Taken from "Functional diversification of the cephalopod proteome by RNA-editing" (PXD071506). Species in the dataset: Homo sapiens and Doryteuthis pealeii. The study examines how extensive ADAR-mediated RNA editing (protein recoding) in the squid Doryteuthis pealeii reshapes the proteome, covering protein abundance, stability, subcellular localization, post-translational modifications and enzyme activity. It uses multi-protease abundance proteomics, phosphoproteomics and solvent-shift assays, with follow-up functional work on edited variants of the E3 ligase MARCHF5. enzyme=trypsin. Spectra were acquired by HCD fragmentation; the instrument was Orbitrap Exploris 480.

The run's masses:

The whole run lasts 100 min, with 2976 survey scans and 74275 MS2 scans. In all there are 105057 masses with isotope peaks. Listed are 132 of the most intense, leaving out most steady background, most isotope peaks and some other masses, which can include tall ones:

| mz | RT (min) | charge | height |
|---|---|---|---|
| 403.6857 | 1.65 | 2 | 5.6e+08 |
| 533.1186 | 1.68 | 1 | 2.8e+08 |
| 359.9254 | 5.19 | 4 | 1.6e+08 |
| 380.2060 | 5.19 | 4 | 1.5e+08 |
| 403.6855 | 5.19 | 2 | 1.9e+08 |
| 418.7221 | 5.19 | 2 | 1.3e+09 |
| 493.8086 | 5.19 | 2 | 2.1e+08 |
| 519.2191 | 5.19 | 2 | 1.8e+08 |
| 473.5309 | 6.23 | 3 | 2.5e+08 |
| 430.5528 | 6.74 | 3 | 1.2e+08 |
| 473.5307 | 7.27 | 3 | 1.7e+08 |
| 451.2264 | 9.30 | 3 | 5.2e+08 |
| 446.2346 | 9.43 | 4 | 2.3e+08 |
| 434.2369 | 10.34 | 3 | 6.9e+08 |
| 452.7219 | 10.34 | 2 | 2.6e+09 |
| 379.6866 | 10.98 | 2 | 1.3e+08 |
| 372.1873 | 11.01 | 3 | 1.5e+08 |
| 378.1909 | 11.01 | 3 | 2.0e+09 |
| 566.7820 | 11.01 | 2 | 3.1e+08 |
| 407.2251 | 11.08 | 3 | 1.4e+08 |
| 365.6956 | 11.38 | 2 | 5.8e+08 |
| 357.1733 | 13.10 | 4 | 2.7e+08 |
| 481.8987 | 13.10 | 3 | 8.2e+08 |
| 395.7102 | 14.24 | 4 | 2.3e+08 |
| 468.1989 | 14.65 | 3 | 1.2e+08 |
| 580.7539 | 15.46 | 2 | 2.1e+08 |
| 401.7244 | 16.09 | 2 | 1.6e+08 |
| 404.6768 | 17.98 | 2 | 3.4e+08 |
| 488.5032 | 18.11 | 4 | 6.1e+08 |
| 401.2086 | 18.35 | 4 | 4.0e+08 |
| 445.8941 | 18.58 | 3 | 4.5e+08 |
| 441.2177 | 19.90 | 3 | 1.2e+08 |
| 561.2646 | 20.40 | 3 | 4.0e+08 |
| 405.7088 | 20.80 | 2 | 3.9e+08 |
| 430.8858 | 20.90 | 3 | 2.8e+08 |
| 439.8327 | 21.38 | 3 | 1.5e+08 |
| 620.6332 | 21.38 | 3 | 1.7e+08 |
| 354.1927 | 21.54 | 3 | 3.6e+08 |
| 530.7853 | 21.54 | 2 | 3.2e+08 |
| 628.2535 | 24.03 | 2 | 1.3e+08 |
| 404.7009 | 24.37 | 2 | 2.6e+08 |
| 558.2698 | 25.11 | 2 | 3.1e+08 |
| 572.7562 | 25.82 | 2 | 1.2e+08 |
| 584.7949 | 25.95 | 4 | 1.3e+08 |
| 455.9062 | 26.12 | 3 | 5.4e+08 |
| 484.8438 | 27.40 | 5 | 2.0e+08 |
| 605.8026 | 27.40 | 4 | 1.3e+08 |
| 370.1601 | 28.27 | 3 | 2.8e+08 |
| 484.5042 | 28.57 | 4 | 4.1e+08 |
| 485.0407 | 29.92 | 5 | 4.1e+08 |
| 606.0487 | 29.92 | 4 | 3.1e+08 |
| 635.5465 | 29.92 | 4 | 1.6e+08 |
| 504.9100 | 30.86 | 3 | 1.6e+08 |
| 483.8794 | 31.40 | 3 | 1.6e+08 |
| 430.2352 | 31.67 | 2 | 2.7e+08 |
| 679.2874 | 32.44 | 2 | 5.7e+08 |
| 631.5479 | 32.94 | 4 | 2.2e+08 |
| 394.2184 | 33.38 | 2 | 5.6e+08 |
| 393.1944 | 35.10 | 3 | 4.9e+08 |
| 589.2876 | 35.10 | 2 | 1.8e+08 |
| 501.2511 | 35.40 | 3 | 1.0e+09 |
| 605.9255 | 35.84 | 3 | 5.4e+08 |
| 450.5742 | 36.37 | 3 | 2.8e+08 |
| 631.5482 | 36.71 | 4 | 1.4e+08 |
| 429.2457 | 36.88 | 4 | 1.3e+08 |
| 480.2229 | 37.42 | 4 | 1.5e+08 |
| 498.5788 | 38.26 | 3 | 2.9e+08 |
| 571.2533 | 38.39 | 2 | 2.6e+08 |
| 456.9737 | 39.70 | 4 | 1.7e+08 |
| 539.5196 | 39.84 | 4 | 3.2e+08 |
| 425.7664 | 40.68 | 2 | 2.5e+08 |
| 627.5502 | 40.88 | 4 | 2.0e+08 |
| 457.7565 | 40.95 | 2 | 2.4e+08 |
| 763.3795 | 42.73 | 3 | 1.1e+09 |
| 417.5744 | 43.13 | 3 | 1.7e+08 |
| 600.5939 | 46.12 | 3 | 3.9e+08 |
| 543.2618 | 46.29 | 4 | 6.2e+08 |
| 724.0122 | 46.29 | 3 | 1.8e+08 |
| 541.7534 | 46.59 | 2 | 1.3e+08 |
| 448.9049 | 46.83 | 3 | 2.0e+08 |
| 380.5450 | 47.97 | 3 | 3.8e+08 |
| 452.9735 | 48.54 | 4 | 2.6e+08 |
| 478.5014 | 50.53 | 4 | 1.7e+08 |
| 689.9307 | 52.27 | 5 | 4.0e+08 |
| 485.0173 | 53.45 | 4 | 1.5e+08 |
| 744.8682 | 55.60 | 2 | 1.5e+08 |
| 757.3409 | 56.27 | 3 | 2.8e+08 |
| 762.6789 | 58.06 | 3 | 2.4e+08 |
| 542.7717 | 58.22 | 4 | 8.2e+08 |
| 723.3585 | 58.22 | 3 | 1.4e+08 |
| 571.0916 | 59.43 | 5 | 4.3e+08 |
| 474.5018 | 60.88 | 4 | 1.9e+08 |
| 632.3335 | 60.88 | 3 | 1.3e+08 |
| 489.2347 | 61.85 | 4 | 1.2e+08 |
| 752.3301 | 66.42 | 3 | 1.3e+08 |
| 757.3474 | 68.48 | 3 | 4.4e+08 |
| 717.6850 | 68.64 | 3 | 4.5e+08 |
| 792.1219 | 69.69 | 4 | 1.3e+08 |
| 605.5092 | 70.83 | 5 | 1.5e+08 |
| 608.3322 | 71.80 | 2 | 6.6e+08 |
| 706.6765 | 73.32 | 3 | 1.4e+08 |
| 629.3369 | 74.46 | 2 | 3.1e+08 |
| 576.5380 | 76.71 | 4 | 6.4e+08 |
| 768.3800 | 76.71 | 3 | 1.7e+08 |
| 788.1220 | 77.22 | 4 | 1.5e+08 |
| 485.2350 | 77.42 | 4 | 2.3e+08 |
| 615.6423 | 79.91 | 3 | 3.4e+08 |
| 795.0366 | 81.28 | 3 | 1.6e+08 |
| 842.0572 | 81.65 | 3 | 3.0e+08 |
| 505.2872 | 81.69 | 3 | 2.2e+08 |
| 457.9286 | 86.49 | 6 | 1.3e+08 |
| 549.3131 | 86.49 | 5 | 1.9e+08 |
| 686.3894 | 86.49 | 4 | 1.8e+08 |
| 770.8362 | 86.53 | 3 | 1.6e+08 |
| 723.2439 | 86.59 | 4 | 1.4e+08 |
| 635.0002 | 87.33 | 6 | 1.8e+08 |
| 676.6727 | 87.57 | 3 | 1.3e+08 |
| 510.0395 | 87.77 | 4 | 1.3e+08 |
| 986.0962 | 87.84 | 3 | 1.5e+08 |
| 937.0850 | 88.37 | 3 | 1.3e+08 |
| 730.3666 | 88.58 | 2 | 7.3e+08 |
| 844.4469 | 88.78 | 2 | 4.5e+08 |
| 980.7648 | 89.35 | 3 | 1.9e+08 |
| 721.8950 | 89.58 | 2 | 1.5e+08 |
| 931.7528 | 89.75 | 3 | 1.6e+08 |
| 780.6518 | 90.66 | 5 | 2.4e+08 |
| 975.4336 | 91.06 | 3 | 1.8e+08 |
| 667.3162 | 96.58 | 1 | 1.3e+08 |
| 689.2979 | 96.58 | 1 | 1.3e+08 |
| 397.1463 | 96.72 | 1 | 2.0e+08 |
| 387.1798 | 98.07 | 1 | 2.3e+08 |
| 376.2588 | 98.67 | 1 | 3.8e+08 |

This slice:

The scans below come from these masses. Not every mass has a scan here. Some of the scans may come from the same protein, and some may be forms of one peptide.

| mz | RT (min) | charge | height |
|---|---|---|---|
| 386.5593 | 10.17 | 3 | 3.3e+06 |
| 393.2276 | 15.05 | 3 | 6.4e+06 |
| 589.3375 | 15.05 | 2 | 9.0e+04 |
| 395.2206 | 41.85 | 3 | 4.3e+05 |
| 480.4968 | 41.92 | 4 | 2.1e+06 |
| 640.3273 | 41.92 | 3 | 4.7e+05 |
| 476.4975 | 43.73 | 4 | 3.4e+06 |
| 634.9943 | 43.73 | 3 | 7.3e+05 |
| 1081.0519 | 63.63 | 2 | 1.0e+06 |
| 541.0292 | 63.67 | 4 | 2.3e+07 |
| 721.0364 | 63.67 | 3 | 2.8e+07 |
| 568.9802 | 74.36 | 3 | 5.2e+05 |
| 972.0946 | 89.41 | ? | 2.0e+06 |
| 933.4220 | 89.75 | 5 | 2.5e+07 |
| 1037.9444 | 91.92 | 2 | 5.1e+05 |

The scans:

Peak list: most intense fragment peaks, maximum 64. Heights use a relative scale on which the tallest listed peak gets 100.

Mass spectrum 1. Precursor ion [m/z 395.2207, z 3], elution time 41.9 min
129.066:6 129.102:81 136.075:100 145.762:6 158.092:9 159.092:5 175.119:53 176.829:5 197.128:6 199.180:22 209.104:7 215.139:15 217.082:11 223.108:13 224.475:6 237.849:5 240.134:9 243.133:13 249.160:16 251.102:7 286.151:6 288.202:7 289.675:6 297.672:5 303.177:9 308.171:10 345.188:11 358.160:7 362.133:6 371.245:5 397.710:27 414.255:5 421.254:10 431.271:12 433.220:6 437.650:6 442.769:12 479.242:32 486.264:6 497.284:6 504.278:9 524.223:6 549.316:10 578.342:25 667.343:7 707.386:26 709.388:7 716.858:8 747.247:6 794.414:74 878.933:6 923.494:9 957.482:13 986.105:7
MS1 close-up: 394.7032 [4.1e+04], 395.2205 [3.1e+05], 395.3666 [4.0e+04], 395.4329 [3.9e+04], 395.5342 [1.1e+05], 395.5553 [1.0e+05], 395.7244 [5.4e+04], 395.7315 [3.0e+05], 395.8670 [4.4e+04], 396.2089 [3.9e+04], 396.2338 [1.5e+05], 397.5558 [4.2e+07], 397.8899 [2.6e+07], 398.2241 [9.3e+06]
Matches: {"IIYSEFKQR": "99%"}
Explained peaks: 136.08 (imm. Y) | 158.09 (y1-NH3) | 175.12 (y1) | 199.18 (a2) | 217.08 (int SE) | 223.11 (int YS-CO) | 251.10 (int YS) | 286.15 (y2-NH3) | 289.68 (y4²⁺) | 303.18 (y2) | 345.19 (y5-H2O²⁺) | 397.71 (y6²⁺) | 431.27 (y3) | 479.24 (y7²⁺) | 578.34 (y4) | 707.39 (y5) | 794.41 (y6) | 957.48 (y7)

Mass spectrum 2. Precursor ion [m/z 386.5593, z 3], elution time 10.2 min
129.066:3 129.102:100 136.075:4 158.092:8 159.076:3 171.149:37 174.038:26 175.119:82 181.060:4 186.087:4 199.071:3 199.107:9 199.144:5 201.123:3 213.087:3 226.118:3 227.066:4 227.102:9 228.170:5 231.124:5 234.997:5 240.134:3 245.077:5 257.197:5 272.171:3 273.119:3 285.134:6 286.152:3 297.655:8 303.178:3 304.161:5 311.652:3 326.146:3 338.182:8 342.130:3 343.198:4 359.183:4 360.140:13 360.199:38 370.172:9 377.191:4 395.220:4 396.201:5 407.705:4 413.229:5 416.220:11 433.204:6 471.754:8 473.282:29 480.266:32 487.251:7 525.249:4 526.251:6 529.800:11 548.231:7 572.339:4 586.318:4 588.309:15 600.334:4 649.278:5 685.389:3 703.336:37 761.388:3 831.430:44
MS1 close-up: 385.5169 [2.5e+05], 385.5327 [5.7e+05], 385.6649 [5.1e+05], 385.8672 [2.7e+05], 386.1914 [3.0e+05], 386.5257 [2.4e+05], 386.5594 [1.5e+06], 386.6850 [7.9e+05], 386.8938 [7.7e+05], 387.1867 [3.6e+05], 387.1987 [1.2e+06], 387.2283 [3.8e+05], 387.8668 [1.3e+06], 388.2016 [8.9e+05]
Matches: {"VVKKDDIGQR": "99%"}
Explained peaks: 158.09 (y1-NH3) | 171.15 (a2) | 175.12 (y1) | 186.09 (int GQ) | 199.14 (b2) | 228.17 (b4²⁺) | 257.20 (int KK) | 286.15 (y2-NH3) | 303.18 (y2) | 343.20 (b6²⁺) | 360.20 (y3) | 407.71 (y7-NH3²⁺) | 416.22 (y7²⁺) | 471.75 (y8-NH3²⁺) | 473.28 (y4) | 480.27 (y8²⁺) | 487.25 (int KKDD) | 529.80 (y9²⁺) | 588.31 (y5) | 685.39 (b6) | 703.34 (y6) | 831.43 (y7)

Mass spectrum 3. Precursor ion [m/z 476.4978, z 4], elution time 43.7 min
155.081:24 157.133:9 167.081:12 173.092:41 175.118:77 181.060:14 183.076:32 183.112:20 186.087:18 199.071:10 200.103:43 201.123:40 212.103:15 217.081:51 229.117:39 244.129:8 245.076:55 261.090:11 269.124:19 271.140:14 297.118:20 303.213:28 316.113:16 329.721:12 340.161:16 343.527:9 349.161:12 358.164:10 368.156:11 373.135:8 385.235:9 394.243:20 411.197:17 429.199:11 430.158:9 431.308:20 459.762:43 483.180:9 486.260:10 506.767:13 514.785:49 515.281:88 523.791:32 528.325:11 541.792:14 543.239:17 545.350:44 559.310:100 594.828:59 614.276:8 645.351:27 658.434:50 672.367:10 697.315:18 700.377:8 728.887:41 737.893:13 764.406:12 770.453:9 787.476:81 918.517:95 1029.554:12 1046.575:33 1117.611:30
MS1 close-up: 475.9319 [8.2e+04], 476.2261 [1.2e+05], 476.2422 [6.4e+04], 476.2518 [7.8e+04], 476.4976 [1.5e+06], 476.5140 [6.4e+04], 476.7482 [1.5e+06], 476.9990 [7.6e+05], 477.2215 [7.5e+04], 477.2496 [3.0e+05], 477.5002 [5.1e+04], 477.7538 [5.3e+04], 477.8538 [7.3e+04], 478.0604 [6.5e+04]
Matches: {"LDEAGGATAAQMELNKKR": "99%"}
Explained peaks: 155.08 (int AT-H2O) | 173.09 (int AT) | 175.12 (y1) | 186.09 (int AGG) | 200.10 (int AQ) | 201.12 (a2) | 217.08 (int DE-CO) | 229.12 (b2) | 244.13 (int ATA) | 245.08 (int DE) | 261.09 (int ME) | 271.14 (int AAQ) | 303.21 (y2) | 316.11 (int DEA) | 329.72 (y5²⁺) | 358.16 (b3) | 373.14 (int DEAG) | 385.24 (y6-H2O²⁺) | 394.24 (y6²⁺) | 429.20 (b4) | 431.31 (y3) | 459.76 (y7²⁺) | 514.79 (y8-H2O²⁺) | 515.28 (y8-NH3²⁺) | 523.79 (y8²⁺) | 528.33 (y4-NH3) | 543.24 (b6) | 545.35 (y4) | 559.31 (y9²⁺) | 594.83 (y10²⁺) | 614.28 (b7) | 645.35 (y11²⁺) | 658.43 (y5) | 697.32 (b8-H2O) | 700.38 (y13-H2O²⁺) | 728.89 (y14-H2O²⁺) | 737.89 (y14²⁺) | 764.41 (y15-H2O²⁺) | 770.45 (y6-NH3) | 787.48 (y6) | 918.52 (y7) | 1029.55 (y8-NH3) | 1046.58 (y8) | 1117.61 (y9)

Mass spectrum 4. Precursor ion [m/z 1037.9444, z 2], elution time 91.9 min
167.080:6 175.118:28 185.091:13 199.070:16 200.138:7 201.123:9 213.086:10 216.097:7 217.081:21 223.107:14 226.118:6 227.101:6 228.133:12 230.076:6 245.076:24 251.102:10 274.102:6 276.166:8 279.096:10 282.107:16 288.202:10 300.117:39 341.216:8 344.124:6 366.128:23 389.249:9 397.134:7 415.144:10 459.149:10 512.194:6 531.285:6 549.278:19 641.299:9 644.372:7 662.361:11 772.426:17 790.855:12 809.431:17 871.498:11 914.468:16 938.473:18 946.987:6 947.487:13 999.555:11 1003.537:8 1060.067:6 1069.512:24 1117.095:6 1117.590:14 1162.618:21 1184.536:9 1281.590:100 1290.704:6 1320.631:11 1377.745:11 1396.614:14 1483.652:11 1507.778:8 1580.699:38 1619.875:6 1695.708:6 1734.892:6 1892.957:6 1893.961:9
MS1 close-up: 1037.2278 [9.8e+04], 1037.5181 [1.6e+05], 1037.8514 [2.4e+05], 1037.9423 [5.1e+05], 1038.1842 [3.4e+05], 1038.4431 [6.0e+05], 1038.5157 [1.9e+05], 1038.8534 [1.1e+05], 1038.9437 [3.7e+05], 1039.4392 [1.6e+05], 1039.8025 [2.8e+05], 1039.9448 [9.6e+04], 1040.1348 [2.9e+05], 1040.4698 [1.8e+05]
Matches: {"(ac)-SSYDPSDPDMEFLC(cam)LTR": "99%"}
Explained peaks: 167.08 (int PS-H2O) | 175.12 (y1) | 185.09 (int PS) | 199.07 (b2-H2O) | 213.09 (int DP) | 217.08 (b2) | 223.11 (int SY-CO) | 251.10 (int SY) | 276.17 (y2) | 279.10 (int YD) | 282.11 (int DPS-H2O) | 300.12 (int DPS) | 344.12 (int PDM) | 366.13 (int SYD) | 389.25 (y3) | 415.14 (int DPSD) | 459.15 (int DPDM) | 512.19 (int PSDPD) | 549.28 (y4) | 641.30 (y10²⁺) | 662.36 (y5) | 790.86 (y13²⁺) | 809.43 (y6) | 938.47 (y7) | 1069.51 (y8) | 1184.54 (y9) | 1281.59 (y10) | 1396.61 (y11) | 1483.65 (y12) | 1580.70 (y13)

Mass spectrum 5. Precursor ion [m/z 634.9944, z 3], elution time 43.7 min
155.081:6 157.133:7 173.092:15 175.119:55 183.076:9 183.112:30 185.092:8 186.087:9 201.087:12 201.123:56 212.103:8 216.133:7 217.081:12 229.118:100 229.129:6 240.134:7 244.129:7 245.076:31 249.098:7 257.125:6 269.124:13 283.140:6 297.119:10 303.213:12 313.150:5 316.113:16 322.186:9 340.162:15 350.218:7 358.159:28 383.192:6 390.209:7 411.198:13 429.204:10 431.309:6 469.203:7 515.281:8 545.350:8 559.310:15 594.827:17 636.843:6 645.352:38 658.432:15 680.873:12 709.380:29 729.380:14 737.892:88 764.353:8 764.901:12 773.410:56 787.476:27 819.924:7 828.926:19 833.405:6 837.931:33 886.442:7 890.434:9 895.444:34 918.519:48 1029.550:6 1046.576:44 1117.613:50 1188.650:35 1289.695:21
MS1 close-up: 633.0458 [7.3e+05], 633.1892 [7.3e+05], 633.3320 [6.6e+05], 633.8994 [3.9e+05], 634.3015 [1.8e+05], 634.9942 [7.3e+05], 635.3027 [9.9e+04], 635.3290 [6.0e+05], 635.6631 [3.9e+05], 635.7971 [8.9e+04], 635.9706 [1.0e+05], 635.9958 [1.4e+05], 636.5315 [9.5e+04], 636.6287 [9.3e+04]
Same neutral mass as scan 3, at another charge and at about the same time. Shared peaks include scan 3's y6, y7, y8, y9, y9²⁺, y10²⁺, y11²⁺ and y14²⁺.
Matches: {"LDEAGGATAAQMELNKKR": "99%"}
Explained peaks: 155.08 (int AT-H2O) | 173.09 (int AT) | 175.12 (y1) | 183.08 (int EA-H2O) | 186.09 (int AGG) | 201.09 (int EA) | 201.12 (a2) | 217.08 (int DE-CO) | 229.12 (b2) | 244.13 (int ATA) | 245.08 (int DE) | 257.13 (int AGGA) | 303.21 (y2) | 316.11 (int DEA) | 358.16 (b3) | 431.31 (y3) | 515.28 (y8-NH3²⁺) | 545.35 (y4) | 559.31 (y9²⁺) | 594.83 (y10²⁺) | 636.84 (y11-NH3²⁺) | 645.35 (y11²⁺) | 658.43 (y5) | 680.87 (y12²⁺) | 709.38 (y13²⁺) | 729.38 (y14-NH3²⁺) | 737.89 (y14²⁺) | 764.90 (y15-NH3²⁺) | 773.41 (y15²⁺) | 787.48 (y6) | 828.93 (y16-H2O²⁺) | 837.93 (y16²⁺) | 886.44 (y17-H2O²⁺) | 895.44 (y17²⁺) | 918.52 (y7) | 1029.55 (y8-NH3) | 1046.58 (y8) | 1117.61 (y9) | 1188.65 (y10) | 1289.70 (y11)

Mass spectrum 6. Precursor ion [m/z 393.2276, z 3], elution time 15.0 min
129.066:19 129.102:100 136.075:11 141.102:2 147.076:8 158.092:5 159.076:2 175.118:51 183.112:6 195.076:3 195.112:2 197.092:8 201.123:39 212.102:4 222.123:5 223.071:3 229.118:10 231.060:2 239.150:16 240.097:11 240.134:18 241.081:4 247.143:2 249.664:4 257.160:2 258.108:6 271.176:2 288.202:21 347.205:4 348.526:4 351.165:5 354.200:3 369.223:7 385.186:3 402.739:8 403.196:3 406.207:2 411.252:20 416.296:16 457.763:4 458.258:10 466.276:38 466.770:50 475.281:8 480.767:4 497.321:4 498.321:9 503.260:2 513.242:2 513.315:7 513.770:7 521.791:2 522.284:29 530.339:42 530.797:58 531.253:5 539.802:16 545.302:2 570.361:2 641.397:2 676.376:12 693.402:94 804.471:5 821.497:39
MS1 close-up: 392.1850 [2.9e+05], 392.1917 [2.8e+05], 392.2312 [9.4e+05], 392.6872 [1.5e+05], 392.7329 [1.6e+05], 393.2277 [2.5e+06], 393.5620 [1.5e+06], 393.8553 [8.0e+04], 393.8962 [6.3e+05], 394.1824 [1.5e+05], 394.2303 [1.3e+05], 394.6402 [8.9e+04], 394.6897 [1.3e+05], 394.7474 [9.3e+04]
Matches: {"VEQKYNKLR": "99%"}
Explained peaks: 136.08 (imm. Y) | 158.09 (y1-NH3) | 175.12 (y1) | 201.12 (a2) | 229.12 (b2) | 240.10 (int EQ-H2O) | 257.16 (y4-NH3²⁺) | 258.11 (int EQ) | 271.18 (y2-NH3) | 288.20 (y2) | 347.21 (y5²⁺) | 402.74 (y6-NH3²⁺) | 406.21 (int KYN) | 411.25 (y6²⁺) | 416.30 (y3) | 466.77 (y7-NH3²⁺) | 475.28 (y7²⁺) | 513.32 (y4-NH3) | 530.34 (y4) | 530.80 (y8-H2O²⁺) | 539.80 (y8²⁺) | 676.38 (y5-NH3) | 693.40 (y5) | 804.47 (y6-NH3) | 821.50 (y6)

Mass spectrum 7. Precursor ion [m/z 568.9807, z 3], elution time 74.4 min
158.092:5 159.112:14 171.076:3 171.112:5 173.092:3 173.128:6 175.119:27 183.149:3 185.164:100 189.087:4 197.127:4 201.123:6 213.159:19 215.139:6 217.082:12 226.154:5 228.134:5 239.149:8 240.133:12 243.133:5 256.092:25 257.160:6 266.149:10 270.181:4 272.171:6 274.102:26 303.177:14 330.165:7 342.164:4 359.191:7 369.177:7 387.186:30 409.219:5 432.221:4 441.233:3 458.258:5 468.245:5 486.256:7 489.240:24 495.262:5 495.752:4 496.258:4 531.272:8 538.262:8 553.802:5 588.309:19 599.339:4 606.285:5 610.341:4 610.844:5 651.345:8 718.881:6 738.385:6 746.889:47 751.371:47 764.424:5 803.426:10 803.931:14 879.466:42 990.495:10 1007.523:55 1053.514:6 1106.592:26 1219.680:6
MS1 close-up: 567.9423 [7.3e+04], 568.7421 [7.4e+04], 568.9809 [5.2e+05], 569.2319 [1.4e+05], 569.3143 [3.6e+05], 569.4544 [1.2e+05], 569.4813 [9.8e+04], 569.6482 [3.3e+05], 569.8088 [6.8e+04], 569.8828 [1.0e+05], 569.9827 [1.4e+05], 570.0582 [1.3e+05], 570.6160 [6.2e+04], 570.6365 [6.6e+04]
Matches: {"VIGSELVQKYVGEGAR": "99%"}
Explained peaks: 158.09 (y1-NH3) | 171.11 (int IG) | 175.12 (y1) | 185.16 (a2) | 189.09 (int SE-CO) | 213.16 (b2) | 215.14 (int EL-CO) | 217.08 (int SE) | 228.13 (int VQ) | 243.13 (int EL) | 256.09 (int GSE-H2O) | 257.16 (int QK) | 270.18 (b3) | 274.10 (int GSE) | 303.18 (y3) | 330.17 (int SEL) | 387.19 (int IGSE) | 432.22 (y4) | 458.26 (a5) | 468.25 (b5-H2O) | 486.26 (b5) | 489.24 (y5) | 495.26 (y9-H2O²⁺) | 495.75 (y9-NH3²⁺) | 496.26 (y9-NH3²⁺+i) | 553.80 (y10²⁺) | 588.31 (y6) | 599.34 (b6) | 610.34 (y11²⁺) | 610.84 (y11²⁺+i) | 746.89 (y14²⁺) | 751.37 (y7) | 803.43 (y15²⁺) | 803.93 (y15²⁺+i) | 879.47 (y8) | 990.50 (y9-NH3) | 1007.52 (y9) | 1106.59 (y10) | 1219.68 (y11)

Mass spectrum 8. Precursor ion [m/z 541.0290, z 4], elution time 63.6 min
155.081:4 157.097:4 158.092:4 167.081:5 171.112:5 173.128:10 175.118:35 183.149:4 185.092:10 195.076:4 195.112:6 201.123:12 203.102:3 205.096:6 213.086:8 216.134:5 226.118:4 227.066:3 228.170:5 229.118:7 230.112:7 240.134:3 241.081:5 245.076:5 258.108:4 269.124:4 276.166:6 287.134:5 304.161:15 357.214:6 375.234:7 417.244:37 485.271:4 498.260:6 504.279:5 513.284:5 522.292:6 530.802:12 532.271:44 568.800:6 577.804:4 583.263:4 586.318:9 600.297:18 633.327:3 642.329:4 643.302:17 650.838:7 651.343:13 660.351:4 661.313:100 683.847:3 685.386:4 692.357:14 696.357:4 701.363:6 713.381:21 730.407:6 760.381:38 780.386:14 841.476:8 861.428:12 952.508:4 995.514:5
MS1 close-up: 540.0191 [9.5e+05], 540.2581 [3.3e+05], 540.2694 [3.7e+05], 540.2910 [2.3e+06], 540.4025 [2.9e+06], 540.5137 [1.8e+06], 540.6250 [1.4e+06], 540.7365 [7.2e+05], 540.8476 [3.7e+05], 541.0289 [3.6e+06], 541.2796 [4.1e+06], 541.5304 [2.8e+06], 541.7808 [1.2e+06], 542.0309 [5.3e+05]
Matches: {"KVEQDLKTTQETVEDLER": "99%"}
Explained peaks: 158.09 (y1-NH3) | 173.13 (int TV-CO) | 175.12 (y1) | 185.09 (int TT-H2O) | 201.12 (int TV) | 203.10 (int TT) | 227.07 (int ED-H2O) | 228.17 (b2) | 229.12 (int VE) | 230.11 (int TQ) | 245.08 (int ED) | 258.11 (int EQ) | 287.13 (y2-NH3) | 304.16 (y2) | 357.21 (b3) | 417.24 (y3) | 485.27 (b4) | 513.28 (b9-H2O²⁺) | 522.29 (b9²⁺) | 532.27 (y4) | 577.80 (b10-NH3²⁺) | 586.32 (b10²⁺) | 600.30 (b5) | 642.33 (b11-NH3²⁺) | 643.30 (y5-H2O) | 650.84 (b11²⁺) | 661.31 (y5) | 685.39 (a6) | 692.36 (b12-H2O²⁺) | 696.36 (b6-NH3) | 701.36 (b12²⁺) | 713.38 (b6) | 760.38 (y6) | 841.48 (b7) | 861.43 (y7)

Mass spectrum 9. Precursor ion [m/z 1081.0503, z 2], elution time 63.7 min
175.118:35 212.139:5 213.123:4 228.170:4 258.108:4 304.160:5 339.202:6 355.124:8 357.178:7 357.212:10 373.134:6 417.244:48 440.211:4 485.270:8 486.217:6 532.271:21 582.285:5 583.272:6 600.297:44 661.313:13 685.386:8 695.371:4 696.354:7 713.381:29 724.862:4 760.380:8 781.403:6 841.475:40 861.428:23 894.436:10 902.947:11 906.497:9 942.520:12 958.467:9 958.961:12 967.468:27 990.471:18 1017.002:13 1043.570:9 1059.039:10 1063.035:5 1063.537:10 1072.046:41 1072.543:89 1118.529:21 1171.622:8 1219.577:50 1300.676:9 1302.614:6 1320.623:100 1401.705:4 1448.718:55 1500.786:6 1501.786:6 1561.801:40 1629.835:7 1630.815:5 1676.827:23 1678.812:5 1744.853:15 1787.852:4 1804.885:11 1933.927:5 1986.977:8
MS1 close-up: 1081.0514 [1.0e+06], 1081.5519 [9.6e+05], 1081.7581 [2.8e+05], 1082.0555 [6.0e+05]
Same neutral mass as scan 8, in a different charge state and at about the same time. The peaks in common include that scan's b7, y1, y2, y3, y4, y5, y6 and y7.
Matches: {"KVEQDLKTTQETVEDLER": "99%"}
Explained peaks: 175.12 (y1) | 228.17 (b2) | 258.11 (int EQ) | 304.16 (y2) | 339.20 (b3-H2O) | 355.12 (int EQD-H2O) | 357.18 (int VEQ) | 357.21 (b3) | 373.13 (int EQD) | 417.24 (y3) | 485.27 (b4) | 486.22 (int EQDL) | 532.27 (y4) | 582.29 (b5-H2O) | 583.27 (b5-NH3) | 600.30 (b5) | 661.31 (y5) | 685.39 (a6) | 695.37 (b6-H2O) | 696.35 (b6-NH3) | 713.38 (b6) | 724.86 (y12²⁺) | 760.38 (y6) | 781.40 (y13²⁺) | 841.48 (b7) | 861.43 (y7) | 894.44 (y15-NH3²⁺) | 902.95 (y15²⁺) | 942.52 (b8) | 958.47 (y16-H2O²⁺) | 958.96 (y16-NH3²⁺) | 967.47 (y16²⁺) | 990.47 (y8) | 1017.00 (y17²⁺) | 1043.57 (b9) | 1072.05 (p-H2O²⁺) | 1072.54 (p-NH3²⁺) | 1118.53 (y9) | 1171.62 (b10) | 1219.58 (y10) | 1300.68 (b11) | 1302.61 (y11-H2O) | 1320.62 (y11) | 1401.71 (b12) | 1448.72 (y12) | 1500.79 (b13) | 1501.79 (b13+i) | 1561.80 (y13) | 1629.84 (b14) | 1676.83 (y14) | 1744.85 (b15) | 1787.85 (y15-NH3) | 1804.89 (y15) | 1933.93 (y16) | 1986.98 (b17)

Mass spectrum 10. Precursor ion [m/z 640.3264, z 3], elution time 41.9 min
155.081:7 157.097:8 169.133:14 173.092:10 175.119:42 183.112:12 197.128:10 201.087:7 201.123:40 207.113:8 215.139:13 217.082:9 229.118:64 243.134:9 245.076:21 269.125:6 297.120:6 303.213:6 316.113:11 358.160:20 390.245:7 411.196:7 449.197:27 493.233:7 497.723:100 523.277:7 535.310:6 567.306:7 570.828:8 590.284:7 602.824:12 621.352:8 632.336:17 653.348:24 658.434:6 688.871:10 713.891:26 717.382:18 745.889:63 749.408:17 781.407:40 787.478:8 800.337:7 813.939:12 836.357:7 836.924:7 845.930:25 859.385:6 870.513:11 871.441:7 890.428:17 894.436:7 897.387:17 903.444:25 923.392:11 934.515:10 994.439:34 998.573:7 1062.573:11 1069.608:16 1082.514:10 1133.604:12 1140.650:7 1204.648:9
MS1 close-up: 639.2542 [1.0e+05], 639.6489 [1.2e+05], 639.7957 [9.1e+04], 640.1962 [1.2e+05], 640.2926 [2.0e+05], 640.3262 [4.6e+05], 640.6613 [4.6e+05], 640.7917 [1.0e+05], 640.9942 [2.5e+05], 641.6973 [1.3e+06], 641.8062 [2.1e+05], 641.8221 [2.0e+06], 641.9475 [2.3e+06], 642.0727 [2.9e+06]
Against scan 3, this peptide measures about 16.00 Da heavier. Shared peaks include that scan's b2, b3, y1, y2, y5 and y6. Moved by the same mass, divided by the ion's charge: that scan's y7 to 934.52, y8 to 1062.57, y9 to 1133.60, y9²⁺ to 567.31, y10²⁺ to 602.82.
Matches: {"LDEAGGATAAQM(ox)ELNKKR": "99%"}
Explained peaks: 155.08 (int AT-H2O) | 173.09 (int AT) | 175.12 (y1) | 201.09 (int EA) | 201.12 (a2) | 215.14 (int EL-CO) | 217.08 (int DE-CO) | 229.12 (b2) | 243.13 (int EL) | 245.08 (int DE) | 303.21 (y2) | 316.11 (int DEA) | 358.16 (b3) | 523.28 (y8-NH3²⁺) | 535.31 (y9-CH4SO²⁺) | 567.31 (y9²⁺) | 570.83 (y10-CH4SO²⁺) | 602.82 (y10²⁺) | 621.35 (y11-CH4SO²⁺) | 653.35 (y11²⁺) | 658.43 (y5) | 688.87 (y12²⁺) | 713.89 (y14-CH4SO²⁺) | 717.38 (y13²⁺) | 745.89 (y14²⁺) | 749.41 (y15-CH4SO²⁺) | 781.41 (y15²⁺) | 787.48 (y6) | 836.92 (y16-H2O²⁺) | 845.93 (y16²⁺) | 870.51 (y7-CH4SO) | 871.44 (y17-CH4SO²⁺) | 894.44 (y17-H2O²⁺) | 903.44 (y17²⁺) | 934.52 (y7) | 998.57 (y8-CH4SO) | 1062.57 (y8) | 1069.61 (y9-CH4SO) | 1133.60 (y9) | 1140.65 (y10-CH4SO) | 1204.65 (y10)

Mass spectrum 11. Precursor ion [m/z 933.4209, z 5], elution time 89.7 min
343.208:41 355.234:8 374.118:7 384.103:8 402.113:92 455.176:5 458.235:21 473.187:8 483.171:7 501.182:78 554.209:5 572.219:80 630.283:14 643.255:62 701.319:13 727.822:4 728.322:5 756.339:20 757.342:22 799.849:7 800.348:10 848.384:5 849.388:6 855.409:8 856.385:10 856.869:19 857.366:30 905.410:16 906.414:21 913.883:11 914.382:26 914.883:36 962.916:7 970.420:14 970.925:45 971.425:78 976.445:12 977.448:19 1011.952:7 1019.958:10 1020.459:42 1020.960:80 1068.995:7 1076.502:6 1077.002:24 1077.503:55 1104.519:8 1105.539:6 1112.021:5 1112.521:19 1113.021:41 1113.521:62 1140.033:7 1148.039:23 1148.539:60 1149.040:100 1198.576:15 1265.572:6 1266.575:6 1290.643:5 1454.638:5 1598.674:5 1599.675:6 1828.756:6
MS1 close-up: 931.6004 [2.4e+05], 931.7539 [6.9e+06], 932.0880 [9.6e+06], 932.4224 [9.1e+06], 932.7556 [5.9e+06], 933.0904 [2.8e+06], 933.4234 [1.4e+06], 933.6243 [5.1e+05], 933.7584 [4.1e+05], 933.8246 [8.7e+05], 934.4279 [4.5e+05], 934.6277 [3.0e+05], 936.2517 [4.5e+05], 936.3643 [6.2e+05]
Matches: none found

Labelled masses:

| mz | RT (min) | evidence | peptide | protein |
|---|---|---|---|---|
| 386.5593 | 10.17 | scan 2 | VVKKDDIGQR | MYH |
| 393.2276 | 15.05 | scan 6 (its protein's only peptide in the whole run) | VEQKYNKLR | SET (or a close relative) (rests on one peptide) |
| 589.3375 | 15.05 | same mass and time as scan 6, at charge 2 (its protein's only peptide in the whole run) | VEQKYNKLR | SET (or a close relative) (rests on one peptide) |
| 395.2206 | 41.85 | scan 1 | IIYSEFKQR | MYH |
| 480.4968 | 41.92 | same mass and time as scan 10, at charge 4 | LDEAGGATAAQM(ox)ELNKKR | MYH |
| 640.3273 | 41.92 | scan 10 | LDEAGGATAAQM(ox)ELNKKR | MYH |
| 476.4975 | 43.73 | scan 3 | LDEAGGATAAQMELNKKR | MYH |
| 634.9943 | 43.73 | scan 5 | LDEAGGATAAQMELNKKR | MYH |
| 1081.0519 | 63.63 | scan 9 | KVEQDLKTTQETVEDLER | MYH |
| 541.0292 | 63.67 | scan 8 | KVEQDLKTTQETVEDLER | MYH |
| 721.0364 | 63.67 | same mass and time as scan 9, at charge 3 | KVEQDLKTTQETVEDLER | MYH |
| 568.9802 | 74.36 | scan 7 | VIGSELVQKYVGEGAR | PSMC2 |
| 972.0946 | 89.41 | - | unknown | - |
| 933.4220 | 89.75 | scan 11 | unknown | - |
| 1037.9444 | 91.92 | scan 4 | (ac)-SSYDPSDPDMEFLC(cam)LTR | MYH |

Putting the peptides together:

- Scans 1, 2, 3, 4, 5, 8, 9 and 10: 5 peptides of Myosin heavy chain isoform C (MYH, G4V4Y8, Doryteuthis pealeii). These scans cover residues 2-18, 69-78, 714-722, 1054-1071 and 1150-1167 of its 1948 residues.